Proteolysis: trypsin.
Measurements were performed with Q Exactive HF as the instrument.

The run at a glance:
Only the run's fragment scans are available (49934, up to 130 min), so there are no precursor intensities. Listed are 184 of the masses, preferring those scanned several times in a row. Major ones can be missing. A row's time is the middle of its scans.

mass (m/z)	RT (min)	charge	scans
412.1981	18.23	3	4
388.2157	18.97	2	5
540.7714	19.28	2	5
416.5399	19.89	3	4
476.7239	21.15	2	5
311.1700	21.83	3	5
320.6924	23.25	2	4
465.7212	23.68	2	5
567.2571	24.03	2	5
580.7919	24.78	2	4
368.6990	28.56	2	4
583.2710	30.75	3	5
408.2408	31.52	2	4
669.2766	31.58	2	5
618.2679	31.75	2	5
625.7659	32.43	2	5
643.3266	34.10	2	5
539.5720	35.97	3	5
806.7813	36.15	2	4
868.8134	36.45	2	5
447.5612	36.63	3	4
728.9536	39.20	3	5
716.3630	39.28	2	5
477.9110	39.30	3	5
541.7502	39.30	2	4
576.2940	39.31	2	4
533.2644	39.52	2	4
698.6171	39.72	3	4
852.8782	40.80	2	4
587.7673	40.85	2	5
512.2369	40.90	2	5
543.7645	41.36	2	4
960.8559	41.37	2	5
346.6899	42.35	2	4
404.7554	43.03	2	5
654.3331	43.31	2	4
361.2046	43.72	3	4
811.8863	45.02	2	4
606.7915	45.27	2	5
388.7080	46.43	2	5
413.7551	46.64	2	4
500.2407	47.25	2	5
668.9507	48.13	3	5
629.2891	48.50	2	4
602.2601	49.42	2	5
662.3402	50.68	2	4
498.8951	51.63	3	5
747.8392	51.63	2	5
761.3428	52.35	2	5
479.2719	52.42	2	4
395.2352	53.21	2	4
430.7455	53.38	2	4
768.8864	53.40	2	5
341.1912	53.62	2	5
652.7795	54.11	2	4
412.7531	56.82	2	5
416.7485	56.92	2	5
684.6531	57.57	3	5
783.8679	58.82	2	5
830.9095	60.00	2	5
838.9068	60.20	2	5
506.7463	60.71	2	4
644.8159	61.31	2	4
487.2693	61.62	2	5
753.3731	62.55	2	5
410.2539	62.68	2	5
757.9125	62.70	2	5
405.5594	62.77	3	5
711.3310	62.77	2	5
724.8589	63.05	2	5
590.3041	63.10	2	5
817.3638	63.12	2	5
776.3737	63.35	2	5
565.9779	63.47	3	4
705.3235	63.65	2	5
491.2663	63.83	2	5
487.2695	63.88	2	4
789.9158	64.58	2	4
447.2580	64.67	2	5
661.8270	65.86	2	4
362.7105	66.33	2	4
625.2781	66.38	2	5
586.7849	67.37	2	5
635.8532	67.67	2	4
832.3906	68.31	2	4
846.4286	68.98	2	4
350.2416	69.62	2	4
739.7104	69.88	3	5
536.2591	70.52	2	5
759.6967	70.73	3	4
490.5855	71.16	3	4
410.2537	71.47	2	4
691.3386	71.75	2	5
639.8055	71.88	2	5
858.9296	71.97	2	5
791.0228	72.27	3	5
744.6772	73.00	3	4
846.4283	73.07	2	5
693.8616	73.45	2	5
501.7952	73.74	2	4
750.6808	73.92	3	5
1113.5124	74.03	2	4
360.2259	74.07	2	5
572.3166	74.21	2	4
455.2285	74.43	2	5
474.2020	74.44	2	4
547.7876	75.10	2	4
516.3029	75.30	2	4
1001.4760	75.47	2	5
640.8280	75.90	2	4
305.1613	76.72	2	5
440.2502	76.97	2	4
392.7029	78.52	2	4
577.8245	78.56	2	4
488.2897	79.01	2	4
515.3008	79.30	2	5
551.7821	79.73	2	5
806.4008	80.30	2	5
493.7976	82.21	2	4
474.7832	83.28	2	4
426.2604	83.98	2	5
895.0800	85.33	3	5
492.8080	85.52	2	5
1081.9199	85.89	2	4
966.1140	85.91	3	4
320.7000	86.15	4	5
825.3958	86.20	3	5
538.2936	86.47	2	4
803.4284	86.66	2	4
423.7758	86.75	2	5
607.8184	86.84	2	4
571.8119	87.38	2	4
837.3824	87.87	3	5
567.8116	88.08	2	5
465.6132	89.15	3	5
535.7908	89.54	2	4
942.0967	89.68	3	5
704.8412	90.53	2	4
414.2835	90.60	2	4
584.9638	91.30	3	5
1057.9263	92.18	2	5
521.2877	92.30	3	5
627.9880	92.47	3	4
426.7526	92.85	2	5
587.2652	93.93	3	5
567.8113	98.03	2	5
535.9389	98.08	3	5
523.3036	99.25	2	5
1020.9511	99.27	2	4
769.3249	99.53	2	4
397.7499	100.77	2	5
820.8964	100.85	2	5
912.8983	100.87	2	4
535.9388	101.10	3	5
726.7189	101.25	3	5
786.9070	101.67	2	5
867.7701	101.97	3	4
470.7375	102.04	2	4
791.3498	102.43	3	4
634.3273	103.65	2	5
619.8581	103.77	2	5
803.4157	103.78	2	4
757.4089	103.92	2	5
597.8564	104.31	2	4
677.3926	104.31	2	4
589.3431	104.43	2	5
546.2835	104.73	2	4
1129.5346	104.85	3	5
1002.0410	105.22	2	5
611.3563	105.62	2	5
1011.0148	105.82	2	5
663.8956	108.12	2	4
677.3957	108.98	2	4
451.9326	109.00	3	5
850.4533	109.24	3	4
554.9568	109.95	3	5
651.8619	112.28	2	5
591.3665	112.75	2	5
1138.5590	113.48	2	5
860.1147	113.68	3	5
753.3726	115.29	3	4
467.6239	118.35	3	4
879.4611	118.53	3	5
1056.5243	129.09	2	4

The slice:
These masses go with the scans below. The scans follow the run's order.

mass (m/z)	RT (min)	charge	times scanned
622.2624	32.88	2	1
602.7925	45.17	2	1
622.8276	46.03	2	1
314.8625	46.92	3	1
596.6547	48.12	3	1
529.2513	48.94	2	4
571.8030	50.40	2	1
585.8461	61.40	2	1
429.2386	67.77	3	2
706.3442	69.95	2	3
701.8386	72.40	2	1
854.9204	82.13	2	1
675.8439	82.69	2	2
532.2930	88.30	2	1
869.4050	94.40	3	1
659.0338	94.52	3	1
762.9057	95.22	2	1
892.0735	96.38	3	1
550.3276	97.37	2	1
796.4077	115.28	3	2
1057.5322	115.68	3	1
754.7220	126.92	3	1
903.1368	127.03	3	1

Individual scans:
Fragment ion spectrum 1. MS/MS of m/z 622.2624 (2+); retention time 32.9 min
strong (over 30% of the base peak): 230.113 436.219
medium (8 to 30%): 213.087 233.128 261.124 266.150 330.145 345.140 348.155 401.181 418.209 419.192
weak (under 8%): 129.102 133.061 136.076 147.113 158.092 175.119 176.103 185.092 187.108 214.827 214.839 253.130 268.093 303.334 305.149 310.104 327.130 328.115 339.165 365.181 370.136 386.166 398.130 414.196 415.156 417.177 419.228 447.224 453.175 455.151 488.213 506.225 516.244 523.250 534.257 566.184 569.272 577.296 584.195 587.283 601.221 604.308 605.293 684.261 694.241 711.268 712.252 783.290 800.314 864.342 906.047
Best candidate: unidentified

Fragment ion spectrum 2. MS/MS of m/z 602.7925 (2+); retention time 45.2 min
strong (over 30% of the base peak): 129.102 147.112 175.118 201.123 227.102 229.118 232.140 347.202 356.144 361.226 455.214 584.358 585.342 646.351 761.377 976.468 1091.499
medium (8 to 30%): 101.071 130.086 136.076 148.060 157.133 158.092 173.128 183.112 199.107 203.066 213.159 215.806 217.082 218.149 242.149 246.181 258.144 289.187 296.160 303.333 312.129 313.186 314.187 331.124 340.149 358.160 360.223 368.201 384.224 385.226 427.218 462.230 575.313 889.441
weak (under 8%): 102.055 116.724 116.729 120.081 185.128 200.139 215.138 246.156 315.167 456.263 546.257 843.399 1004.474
Best candidate: IDSQDALDTAR (high)
Assigned peaks:
m/z 101.071: imm Q
m/z 158.092: y1-NH3
m/z 175.118: y1
m/z 201.123: a2
m/z 229.118: b2
m/z 246.156: y2
m/z 315.167: y6-NH3++
m/z 331.124: int. DSQ
m/z 347.202: y3
m/z 462.230: y4
m/z 546.257: y10++
m/z 575.313: y5
m/z 646.351: y6
m/z 761.377: y7
m/z 889.441: y8
m/z 976.468: y9
m/z 1091.499: y10

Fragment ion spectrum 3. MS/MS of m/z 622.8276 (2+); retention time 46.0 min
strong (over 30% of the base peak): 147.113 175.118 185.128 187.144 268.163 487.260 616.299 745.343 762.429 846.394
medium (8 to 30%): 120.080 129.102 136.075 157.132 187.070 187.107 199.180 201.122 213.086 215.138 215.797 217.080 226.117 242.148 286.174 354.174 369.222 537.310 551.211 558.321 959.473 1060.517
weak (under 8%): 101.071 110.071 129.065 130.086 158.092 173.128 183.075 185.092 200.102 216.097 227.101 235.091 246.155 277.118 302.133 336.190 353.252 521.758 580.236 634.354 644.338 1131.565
Best candidate: IATITEEPASGR (high)
Assigned peaks:
m/z 157.132: a2
m/z 158.092: y1-NH3
m/z 175.118: y1
m/z 185.128: b2
m/z 187.144: int. TI-CO
m/z 215.138: int. TI
m/z 216.097: int. ASG
m/z 227.101: int. EP
m/z 268.163: b3-H2O
m/z 286.174: b3
m/z 487.260: y5
m/z 521.758: y10-H2O++
m/z 616.299: y6
m/z 745.343: y7
m/z 846.394: y8
m/z 959.473: y9
m/z 1060.517: y10
m/z 1131.565: y11

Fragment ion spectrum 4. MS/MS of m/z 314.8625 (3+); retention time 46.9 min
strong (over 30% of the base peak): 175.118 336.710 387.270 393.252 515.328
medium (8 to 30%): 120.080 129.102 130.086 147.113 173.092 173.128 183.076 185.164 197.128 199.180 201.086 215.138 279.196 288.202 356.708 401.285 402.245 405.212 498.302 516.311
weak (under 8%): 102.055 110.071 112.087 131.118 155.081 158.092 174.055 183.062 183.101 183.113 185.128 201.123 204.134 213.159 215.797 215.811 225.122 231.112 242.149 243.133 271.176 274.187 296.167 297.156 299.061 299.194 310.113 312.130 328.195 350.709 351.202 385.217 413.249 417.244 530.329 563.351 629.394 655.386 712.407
Best candidate: KQGVQ(+0.98)IIR (high)
Assigned peaks:
m/z 112.087: imm R-NH3
m/z 120.080: b2-H2O++
m/z 158.092: y1-NH3
m/z 175.118: y1
m/z 271.176: y2-NH3
m/z 288.202: y2
m/z 296.167: b3-H2O
m/z 297.156: b3-NH3
m/z 328.195: b6++
m/z 401.285: y3
m/z 413.249: b4
m/z 530.329: y4
m/z 629.394: y5

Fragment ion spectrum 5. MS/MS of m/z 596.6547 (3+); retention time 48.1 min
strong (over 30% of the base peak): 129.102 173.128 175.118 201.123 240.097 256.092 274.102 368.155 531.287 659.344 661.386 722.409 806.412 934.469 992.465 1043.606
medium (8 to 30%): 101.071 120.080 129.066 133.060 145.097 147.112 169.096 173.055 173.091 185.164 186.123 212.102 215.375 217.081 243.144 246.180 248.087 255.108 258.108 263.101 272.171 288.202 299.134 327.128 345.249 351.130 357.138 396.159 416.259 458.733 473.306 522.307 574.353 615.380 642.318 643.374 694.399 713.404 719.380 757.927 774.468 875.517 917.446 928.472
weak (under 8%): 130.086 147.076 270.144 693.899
Best candidate: GDTAGTGGKPATLSTGAVVK (high)
Assigned peaks:
m/z 129.102: y1-H2O
m/z 130.086: y1-NH3
m/z 147.112: y1
m/z 173.055: b2
m/z 173.128: y3++
m/z 243.144: int. GGK
m/z 246.180: y2
m/z 256.092: b3-H2O
m/z 270.144: int. PAT
m/z 274.102: b3
m/z 327.128: b4-H2O
m/z 345.249: y3
m/z 473.306: y5
m/z 522.307: y11++
m/z 574.353: y6
m/z 643.374: y14++
m/z 661.386: y7
m/z 693.899: y15++
m/z 713.404: y16-H2O++
m/z 722.409: y16++
m/z 757.927: y17++
m/z 774.468: y8
m/z 875.517: y9
m/z 1043.606: y11

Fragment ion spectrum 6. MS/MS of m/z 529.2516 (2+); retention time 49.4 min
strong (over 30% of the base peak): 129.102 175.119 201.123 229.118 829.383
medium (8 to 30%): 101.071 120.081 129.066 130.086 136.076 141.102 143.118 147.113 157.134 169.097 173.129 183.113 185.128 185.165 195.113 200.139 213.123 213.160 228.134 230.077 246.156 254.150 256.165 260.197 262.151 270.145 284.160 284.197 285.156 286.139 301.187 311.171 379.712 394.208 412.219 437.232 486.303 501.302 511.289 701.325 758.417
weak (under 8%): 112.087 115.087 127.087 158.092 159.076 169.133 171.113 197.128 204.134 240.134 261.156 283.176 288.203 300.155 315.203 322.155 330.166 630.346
Best candidate: DLGASYYP(+15.99)R (very low)
Assigned peaks:
m/z 112.087: imm R-NH3
m/z 136.076: imm Y
m/z 158.092: y1-NH3
m/z 175.119: y1
m/z 201.123: a2
m/z 229.118: b2
m/z 286.139: b3
m/z 701.325: y5
m/z 829.383: y7

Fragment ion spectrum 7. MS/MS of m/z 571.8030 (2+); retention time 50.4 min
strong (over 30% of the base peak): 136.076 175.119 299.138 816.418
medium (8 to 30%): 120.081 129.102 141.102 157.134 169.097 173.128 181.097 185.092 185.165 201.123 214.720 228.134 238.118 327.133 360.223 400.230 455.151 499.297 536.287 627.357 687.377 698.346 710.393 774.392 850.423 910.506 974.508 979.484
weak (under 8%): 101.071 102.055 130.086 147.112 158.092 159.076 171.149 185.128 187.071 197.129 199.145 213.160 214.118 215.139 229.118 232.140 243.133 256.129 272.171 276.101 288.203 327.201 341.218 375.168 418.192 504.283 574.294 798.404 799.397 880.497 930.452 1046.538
Best candidate: APSIM(+15.99)QVPGAR (high)
Assigned peaks:
m/z 101.071: imm Q
m/z 141.102: a2
m/z 158.092: y1-NH3
m/z 169.097: b2
m/z 175.119: y1
m/z 228.134: a3
m/z 238.118: b3-H2O
m/z 256.129: b3
m/z 375.168: int. M(+15.99)QV
m/z 400.230: y4
m/z 499.297: y5
m/z 504.283: y10-CH4SO++
m/z 536.287: y10++
m/z 627.357: y6
m/z 710.393: y7-CH4SO
m/z 774.392: y7
m/z 910.506: y9-CH4SO
m/z 974.508: y9

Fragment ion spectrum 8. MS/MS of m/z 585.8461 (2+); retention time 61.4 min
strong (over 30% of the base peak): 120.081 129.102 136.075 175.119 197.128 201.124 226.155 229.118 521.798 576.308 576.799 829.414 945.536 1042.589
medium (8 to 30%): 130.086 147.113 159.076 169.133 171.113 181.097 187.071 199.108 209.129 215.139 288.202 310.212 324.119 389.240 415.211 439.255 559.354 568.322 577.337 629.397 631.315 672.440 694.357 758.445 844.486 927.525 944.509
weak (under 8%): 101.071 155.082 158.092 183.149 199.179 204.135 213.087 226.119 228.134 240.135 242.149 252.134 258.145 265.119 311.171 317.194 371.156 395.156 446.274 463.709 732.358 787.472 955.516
Best candidate: KPTGDILAISR (high)
Assigned peaks:
m/z 158.092: y1-NH3
m/z 175.119: y1
m/z 209.129: b2-NH3
m/z 226.155: b2
m/z 371.156: int. PTGD
m/z 446.274: y4
m/z 521.798: y10++
m/z 559.354: y5
m/z 577.337: p-NH3++
m/z 672.440: y6
m/z 787.472: y7
m/z 844.486: y8
m/z 927.525: y9-H2O
m/z 945.536: y9
m/z 1042.589: y10

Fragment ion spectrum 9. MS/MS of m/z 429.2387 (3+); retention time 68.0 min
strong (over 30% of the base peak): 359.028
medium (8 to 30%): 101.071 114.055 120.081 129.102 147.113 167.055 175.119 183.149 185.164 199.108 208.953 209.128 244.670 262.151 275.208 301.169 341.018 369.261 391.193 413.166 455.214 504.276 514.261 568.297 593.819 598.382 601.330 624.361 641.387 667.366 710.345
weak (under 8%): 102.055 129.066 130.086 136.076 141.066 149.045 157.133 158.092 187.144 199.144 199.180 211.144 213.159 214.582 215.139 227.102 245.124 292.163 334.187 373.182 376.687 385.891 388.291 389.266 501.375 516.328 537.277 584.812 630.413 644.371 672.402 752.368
Best candidate: no reliable match

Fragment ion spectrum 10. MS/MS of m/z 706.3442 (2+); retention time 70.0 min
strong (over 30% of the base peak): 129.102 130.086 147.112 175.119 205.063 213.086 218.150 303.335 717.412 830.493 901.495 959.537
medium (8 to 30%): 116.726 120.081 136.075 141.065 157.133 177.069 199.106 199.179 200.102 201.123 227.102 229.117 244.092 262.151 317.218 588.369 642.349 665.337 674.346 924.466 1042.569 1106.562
Best candidate: M(+15.99)GTM(+15.99)EIESALVAK (high)
Assigned peaks:
m/z 129.102: y1-H2O
m/z 130.086: y1-NH3
m/z 141.065: b2-CH4SO
m/z 147.112: y1
m/z 177.069: a2
m/z 201.123: y2-NH3
m/z 205.063: b2
m/z 218.150: y2
m/z 317.218: y3
m/z 588.369: y6
m/z 674.346: p-CH4SO++
m/z 717.412: y7
m/z 830.493: y8
m/z 959.537: y9
m/z 1042.569: y10-CH4SO

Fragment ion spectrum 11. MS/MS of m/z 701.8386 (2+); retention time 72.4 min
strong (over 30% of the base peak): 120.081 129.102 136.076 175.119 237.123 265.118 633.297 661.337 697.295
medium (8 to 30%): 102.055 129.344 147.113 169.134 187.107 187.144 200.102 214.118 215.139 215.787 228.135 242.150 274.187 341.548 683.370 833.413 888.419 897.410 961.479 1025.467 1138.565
Best candidate: TYIQSLPYM(+15.99)DR (fairly high)
Assigned peaks:
m/z 136.076: imm Y
m/z 175.119: y1
m/z 237.123: a2
m/z 242.150: int. IQ
m/z 265.118: b2
m/z 633.297: y5-CH4SO
m/z 697.295: y5
m/z 833.413: y7-CH4SO
m/z 897.410: y7
m/z 1025.467: y8

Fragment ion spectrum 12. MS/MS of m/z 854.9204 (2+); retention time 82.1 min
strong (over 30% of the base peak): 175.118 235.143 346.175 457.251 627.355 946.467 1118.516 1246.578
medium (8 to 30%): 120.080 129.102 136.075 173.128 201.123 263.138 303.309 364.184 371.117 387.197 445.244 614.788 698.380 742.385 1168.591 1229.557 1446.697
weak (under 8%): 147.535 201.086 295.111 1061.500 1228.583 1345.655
Best candidate: VYTVQGDGFDGLPGQR (high)
Assigned peaks:
m/z 120.080: imm F
m/z 136.075: imm Y
m/z 173.128: int. TV-CO
m/z 175.118: y1
m/z 201.123: int. TV
m/z 235.143: a2
m/z 263.138: b2
m/z 346.175: b3-H2O
m/z 364.184: b3
m/z 445.244: b4-H2O
m/z 457.251: y4
m/z 614.788: y12-H2O++
m/z 627.355: y6
m/z 742.385: y7
m/z 946.467: y9
m/z 1061.500: y10
m/z 1118.516: y11
m/z 1228.583: y12-H2O
m/z 1229.557: y12-NH3
m/z 1246.578: y12
m/z 1345.655: y13
m/z 1446.697: y14

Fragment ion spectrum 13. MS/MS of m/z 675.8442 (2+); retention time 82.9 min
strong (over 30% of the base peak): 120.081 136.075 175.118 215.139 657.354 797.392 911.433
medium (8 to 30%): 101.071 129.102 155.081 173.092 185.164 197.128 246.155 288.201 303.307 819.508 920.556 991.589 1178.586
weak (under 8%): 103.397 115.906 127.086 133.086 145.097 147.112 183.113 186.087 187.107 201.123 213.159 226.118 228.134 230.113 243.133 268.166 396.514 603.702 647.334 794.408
Best candidate: TAGPLNPQSFYR (fairly high)
Assigned peaks:
m/z 101.071: imm Q
m/z 120.081: imm F
m/z 136.075: imm Y
m/z 145.097: a2
m/z 155.081: b2-H2O
m/z 173.092: b2
m/z 175.118: y1
m/z 226.118: int. PQ
m/z 228.134: int. LN
m/z 230.113: b3
m/z 268.166: int. GPL
m/z 797.392: y6
m/z 911.433: y7
m/z 1178.586: y10

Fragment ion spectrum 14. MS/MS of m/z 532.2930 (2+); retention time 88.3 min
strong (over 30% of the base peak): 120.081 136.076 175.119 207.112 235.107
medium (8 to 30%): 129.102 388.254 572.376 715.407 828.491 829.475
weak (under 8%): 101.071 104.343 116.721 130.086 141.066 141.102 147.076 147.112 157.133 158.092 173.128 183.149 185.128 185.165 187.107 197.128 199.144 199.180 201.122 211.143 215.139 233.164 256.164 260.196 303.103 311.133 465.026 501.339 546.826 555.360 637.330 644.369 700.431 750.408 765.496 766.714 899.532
Best candidate: SFEQALGALK (high)
Assigned peaks:
m/z 101.071: imm Q
m/z 120.081: imm F
m/z 129.102: y1-H2O
m/z 130.086: y1-NH3
m/z 147.112: y1
m/z 157.133: int. AL-CO
m/z 185.128: int. AL
m/z 207.112: a2
m/z 235.107: b2
m/z 260.196: y2
m/z 388.254: y4
m/z 501.339: y5
m/z 572.376: y6
m/z 700.431: y7
m/z 829.475: y8
Apparently also in the isolation window: YAIALNLER/2 at m/z 531.80, with y1 175.119, y5 644.369, y6 715.407, y7 828.491, y8 899.532

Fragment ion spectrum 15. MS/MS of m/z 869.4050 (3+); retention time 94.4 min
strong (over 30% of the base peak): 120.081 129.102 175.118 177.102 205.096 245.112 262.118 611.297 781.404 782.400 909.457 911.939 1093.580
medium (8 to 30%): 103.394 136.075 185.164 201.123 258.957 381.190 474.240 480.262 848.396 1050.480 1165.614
Best candidate: GFGFVEM(+15.99)GSDAEAQAAIQGLHGQNR (fairly high)
Assigned peaks:
m/z 120.081: imm F
m/z 175.118: y1
m/z 177.102: a2
m/z 205.096: b2
m/z 262.118: b3
m/z 474.240: y4
m/z 611.297: y5
m/z 781.404: y7
m/z 782.400: y15++
m/z 909.457: y8
m/z 911.939: y18++
m/z 1093.580: y10

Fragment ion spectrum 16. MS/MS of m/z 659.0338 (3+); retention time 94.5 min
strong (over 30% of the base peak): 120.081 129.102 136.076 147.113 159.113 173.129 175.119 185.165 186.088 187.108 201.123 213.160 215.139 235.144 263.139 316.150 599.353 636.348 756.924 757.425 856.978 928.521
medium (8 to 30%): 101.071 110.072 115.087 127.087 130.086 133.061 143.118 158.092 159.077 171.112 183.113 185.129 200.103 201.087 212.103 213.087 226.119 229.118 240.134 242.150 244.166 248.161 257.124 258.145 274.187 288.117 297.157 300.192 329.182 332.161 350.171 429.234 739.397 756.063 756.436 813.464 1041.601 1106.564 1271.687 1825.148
Best candidate: VYSIGAITEIGSGKPVEVR (high)
Assigned peaks:
m/z 136.076: imm Y
m/z 158.092: y1-NH3
m/z 175.119: y1
m/z 235.144: a2
m/z 240.134: int. SIG-H2O
m/z 242.150: int. IGA
m/z 258.145: int. SIG
m/z 263.139: b2
m/z 274.187: y2
m/z 329.182: int. SIGA
m/z 332.161: b3-H2O
m/z 350.171: b3
m/z 599.353: y5
m/z 636.348: y12++
m/z 756.924: y15++
m/z 757.425: y15++ 13C
m/z 813.464: y16++
m/z 856.978: y17++
m/z 928.521: y9
m/z 1041.601: y10
m/z 1271.687: y12

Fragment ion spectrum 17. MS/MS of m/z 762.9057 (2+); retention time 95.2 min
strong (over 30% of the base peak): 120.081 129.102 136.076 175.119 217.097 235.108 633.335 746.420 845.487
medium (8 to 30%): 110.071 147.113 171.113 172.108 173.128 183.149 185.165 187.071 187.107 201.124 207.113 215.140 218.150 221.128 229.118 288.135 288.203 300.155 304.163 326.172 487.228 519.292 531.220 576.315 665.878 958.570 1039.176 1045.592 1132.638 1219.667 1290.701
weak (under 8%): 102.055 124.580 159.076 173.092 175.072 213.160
Best candidate: FSASSSLVLGGPGFAK (high)
Assigned peaks:
m/z 120.081: imm F
m/z 129.102: y1-H2O
m/z 147.113: y1
m/z 159.076: int. SA
m/z 171.113: int. LG
m/z 175.072: int. SS
m/z 185.165: int. LV-CO
m/z 201.124: y2-NH3
m/z 207.113: a2
m/z 213.160: int. LV
m/z 217.097: b2-H2O
m/z 218.150: y2
m/z 235.108: b2
m/z 288.135: b3-H2O
m/z 519.292: y5
m/z 576.315: y6
m/z 633.335: y7
m/z 746.420: y8
m/z 845.487: y9
m/z 958.570: y10
m/z 1132.638: y12
m/z 1219.667: y13
m/z 1290.701: y14

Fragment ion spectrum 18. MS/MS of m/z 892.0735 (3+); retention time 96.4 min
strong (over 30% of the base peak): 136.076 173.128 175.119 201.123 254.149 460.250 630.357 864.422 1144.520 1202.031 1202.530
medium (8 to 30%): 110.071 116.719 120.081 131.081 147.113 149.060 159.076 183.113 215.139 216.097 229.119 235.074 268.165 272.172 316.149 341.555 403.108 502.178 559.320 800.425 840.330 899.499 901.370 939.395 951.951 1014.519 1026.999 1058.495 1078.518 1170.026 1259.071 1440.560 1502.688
Best candidate: ASIDGDDVVYHNYFDVSM(+15.99)AVSTPR (fairly high)
Assigned peaks:
m/z 110.071: imm H
m/z 120.081: imm F
m/z 131.081: a2
m/z 136.076: imm Y
m/z 159.076: b2
m/z 173.128: int. SI-CO
m/z 175.119: y1
m/z 183.113: int. SI-H2O
m/z 201.123: int. SI
m/z 229.119: int. ID
m/z 235.074: int. SM(+15.99)
m/z 254.149: b3-H2O
m/z 272.172: y2
m/z 316.149: int. SID
m/z 403.108: int. DGDD
m/z 460.250: y4
m/z 559.320: y5
m/z 630.357: y6
m/z 800.425: y8-CH4SO
m/z 864.422: y8
m/z 899.499: y9-CH4SO
m/z 1014.519: y10-CH4SO
m/z 1058.495: y18++
m/z 1078.518: y10
m/z 1144.520: y20++
m/z 1202.031: b22++
m/z 1202.530: b22++ 13C
m/z 1502.688: y13

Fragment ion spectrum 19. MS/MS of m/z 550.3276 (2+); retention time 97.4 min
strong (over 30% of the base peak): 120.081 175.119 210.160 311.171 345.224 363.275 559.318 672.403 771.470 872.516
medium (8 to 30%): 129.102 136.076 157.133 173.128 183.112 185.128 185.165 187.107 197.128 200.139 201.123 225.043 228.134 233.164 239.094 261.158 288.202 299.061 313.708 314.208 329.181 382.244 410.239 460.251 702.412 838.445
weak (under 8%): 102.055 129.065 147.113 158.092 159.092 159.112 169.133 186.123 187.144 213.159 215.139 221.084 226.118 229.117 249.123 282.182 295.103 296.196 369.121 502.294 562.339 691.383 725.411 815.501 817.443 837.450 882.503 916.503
Best candidate: GGLTVLVN(+0.98)GIR (high)
Assigned peaks:
m/z 158.092: y1-NH3
m/z 173.128: int. TV-CO
m/z 175.119: y1
m/z 183.112: int. TV-H2O
m/z 185.165: int. VL-CO
m/z 187.144: int. LT-CO
m/z 197.128: int. LT-H2O
m/z 200.139: a3
m/z 201.123: int. TV
m/z 213.159: int. VL
m/z 215.139: int. LT
m/z 228.134: b3
m/z 288.202: y2
m/z 296.196: int. LTV-H2O
m/z 311.171: b4-H2O
m/z 314.208: int. LTV
m/z 329.181: b4
m/z 345.224: y3
m/z 410.239: b5-H2O
m/z 460.251: y4
m/z 559.318: y5
m/z 672.403: y6
m/z 771.470: y7
m/z 872.516: y8

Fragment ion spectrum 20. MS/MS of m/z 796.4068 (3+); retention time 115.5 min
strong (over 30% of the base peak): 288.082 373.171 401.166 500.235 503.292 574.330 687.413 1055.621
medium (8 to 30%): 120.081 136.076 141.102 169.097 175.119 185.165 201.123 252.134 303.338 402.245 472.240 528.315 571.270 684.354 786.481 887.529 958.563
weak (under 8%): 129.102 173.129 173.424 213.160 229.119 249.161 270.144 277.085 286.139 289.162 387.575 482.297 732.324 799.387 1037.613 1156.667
Best candidate: N(+0.98)GDIVALDGVEM(+15.99)TPATVLATLNR (fairly high)
Assigned peaks:
m/z 141.102: int. PA-CO
m/z 169.097: int. PA
m/z 173.129: int. TV-CO
m/z 175.119: y1
m/z 185.165: int. IV-CO
m/z 201.123: int. TV
m/z 213.160: int. IV
m/z 229.119: int. DI
m/z 252.134: int. TPA-H2O
m/z 270.144: int. TPA
m/z 277.085: int. EM(+15.99)
m/z 286.139: int. GDI
m/z 288.082: b3
m/z 289.162: y2
m/z 373.171: a4
m/z 401.166: b4
m/z 402.245: y3
m/z 472.240: a5
m/z 482.297: int. PATVL
m/z 500.235: b5
m/z 503.292: y4
m/z 528.315: y10++
m/z 571.270: b6
m/z 574.330: y5
m/z 684.354: b7
m/z 687.413: y6
m/z 786.481: y7
m/z 799.387: b8
m/z 887.529: y8
m/z 958.563: y9
m/z 1037.613: y10-H2O
m/z 1055.621: y10
m/z 1156.667: y11

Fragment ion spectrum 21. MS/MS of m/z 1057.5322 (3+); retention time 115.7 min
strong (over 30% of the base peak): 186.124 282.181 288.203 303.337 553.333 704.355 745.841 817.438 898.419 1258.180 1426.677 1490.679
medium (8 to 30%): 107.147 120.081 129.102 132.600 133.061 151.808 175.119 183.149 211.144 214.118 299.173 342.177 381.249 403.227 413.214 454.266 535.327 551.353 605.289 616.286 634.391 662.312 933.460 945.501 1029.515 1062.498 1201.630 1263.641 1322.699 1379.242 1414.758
Best candidate: ATPIAVVPFGWQGGSVLPDDM(+15.99)AQIVSDDLR (fairly high)
Assigned peaks:
m/z 120.081: imm F
m/z 175.119: y1
m/z 183.149: int. PI-CO
m/z 211.144: int. PI
m/z 282.181: int. PIA
m/z 288.203: y2
m/z 381.249: int. PIAV
m/z 403.227: y3
m/z 454.266: b5
m/z 535.327: b6-H2O
m/z 553.333: b6
m/z 605.289: y5
m/z 616.286: int. PFGWQ
m/z 634.391: b7-H2O
m/z 704.355: y6
m/z 745.841: y13++
m/z 817.438: y7
m/z 945.501: y8
m/z 1426.677: y13-CH4SO
m/z 1490.679: y13

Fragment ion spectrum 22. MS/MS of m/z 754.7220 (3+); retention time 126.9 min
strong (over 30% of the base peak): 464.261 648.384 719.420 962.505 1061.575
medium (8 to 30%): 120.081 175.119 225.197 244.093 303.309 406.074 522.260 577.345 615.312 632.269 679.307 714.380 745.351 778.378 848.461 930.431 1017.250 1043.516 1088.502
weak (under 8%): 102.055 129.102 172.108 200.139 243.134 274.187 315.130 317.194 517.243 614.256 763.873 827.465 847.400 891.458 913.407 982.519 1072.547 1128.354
Best candidate: GTPGFSGADLANLVNEAALFAAR (fairly high)
Assigned peaks:
m/z 102.055: imm E
m/z 120.081: imm F
m/z 175.119: y1
m/z 244.093: int. NE
m/z 315.130: int. NEA
m/z 317.194: y3
m/z 464.261: y4
m/z 517.243: int. PGFSGA
m/z 577.345: y5
m/z 648.384: y6
m/z 719.420: y7
m/z 848.461: y8
m/z 962.505: y9
m/z 1061.575: y10
m/z 1088.502: b12

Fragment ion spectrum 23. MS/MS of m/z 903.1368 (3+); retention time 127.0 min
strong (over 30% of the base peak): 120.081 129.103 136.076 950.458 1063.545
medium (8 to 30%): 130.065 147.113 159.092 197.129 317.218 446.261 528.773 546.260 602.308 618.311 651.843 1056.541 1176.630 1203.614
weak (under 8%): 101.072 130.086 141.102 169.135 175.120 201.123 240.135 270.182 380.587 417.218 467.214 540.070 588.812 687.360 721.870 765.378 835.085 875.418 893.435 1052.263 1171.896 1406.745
Best candidate: GLVM(+15.99)EPLTQAFVASALLGQFGDEAVK (high)
Assigned peaks:
m/z 101.072: imm Q
m/z 120.081: imm F
m/z 129.103: y1-H2O
m/z 130.086: y1-NH3
m/z 147.113: y1
m/z 270.182: b3
m/z 317.218: y3
m/z 417.218: b4
m/z 446.261: y4
m/z 546.260: b5
m/z 588.812: y11++
m/z 618.311: y6
m/z 765.378: y7
m/z 893.435: y8
m/z 950.458: y9
m/z 1056.541: b10
m/z 1063.545: y10
m/z 1176.630: y11
m/z 1203.614: b11

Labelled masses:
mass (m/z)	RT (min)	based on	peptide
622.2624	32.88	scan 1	unknown
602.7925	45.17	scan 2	IDSQDALDTAR
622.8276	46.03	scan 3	IATITEEPASGR
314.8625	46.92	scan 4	KQGVQ(+0.98)IIR
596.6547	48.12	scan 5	GDTAGTGGKPATLSTGAVVK
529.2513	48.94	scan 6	DLGASYYP(+15.99)R (only a guess)
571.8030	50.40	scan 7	APSIM(+15.99)QVPGAR
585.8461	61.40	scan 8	KPTGDILAISR
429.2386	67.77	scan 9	unknown
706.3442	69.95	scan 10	M(+15.99)GTM(+15.99)EIESALVAK
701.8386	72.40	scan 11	TYIQSLPYM(+15.99)DR
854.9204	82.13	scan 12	VYTVQGDGFDGLPGQR
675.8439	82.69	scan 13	TAGPLNPQSFYR
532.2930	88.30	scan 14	SFEQALGALK
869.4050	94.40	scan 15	GFGFVEM(+15.99)GSDAEAQAAIQGLHGQNR
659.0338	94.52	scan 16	VYSIGAITEIGSGKPVEVR
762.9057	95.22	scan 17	FSASSSLVLGGPGFAK
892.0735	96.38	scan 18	ASIDGDDVVYHNYFDVSM(+15.99)AVSTPR
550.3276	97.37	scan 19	GGLTVLVN(+0.98)GIR
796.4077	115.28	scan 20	N(+0.98)GDIVALDGVEM(+15.99)TPATVLATLNR
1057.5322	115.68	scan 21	ATPIAVVPFGWQGGSVLPDDM(+15.99)AQIVSDDLR
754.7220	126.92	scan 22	GTPGFSGADLANLVNEAALFAAR
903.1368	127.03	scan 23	GLVM(+15.99)EPLTQAFVASALLGQFGDEAVK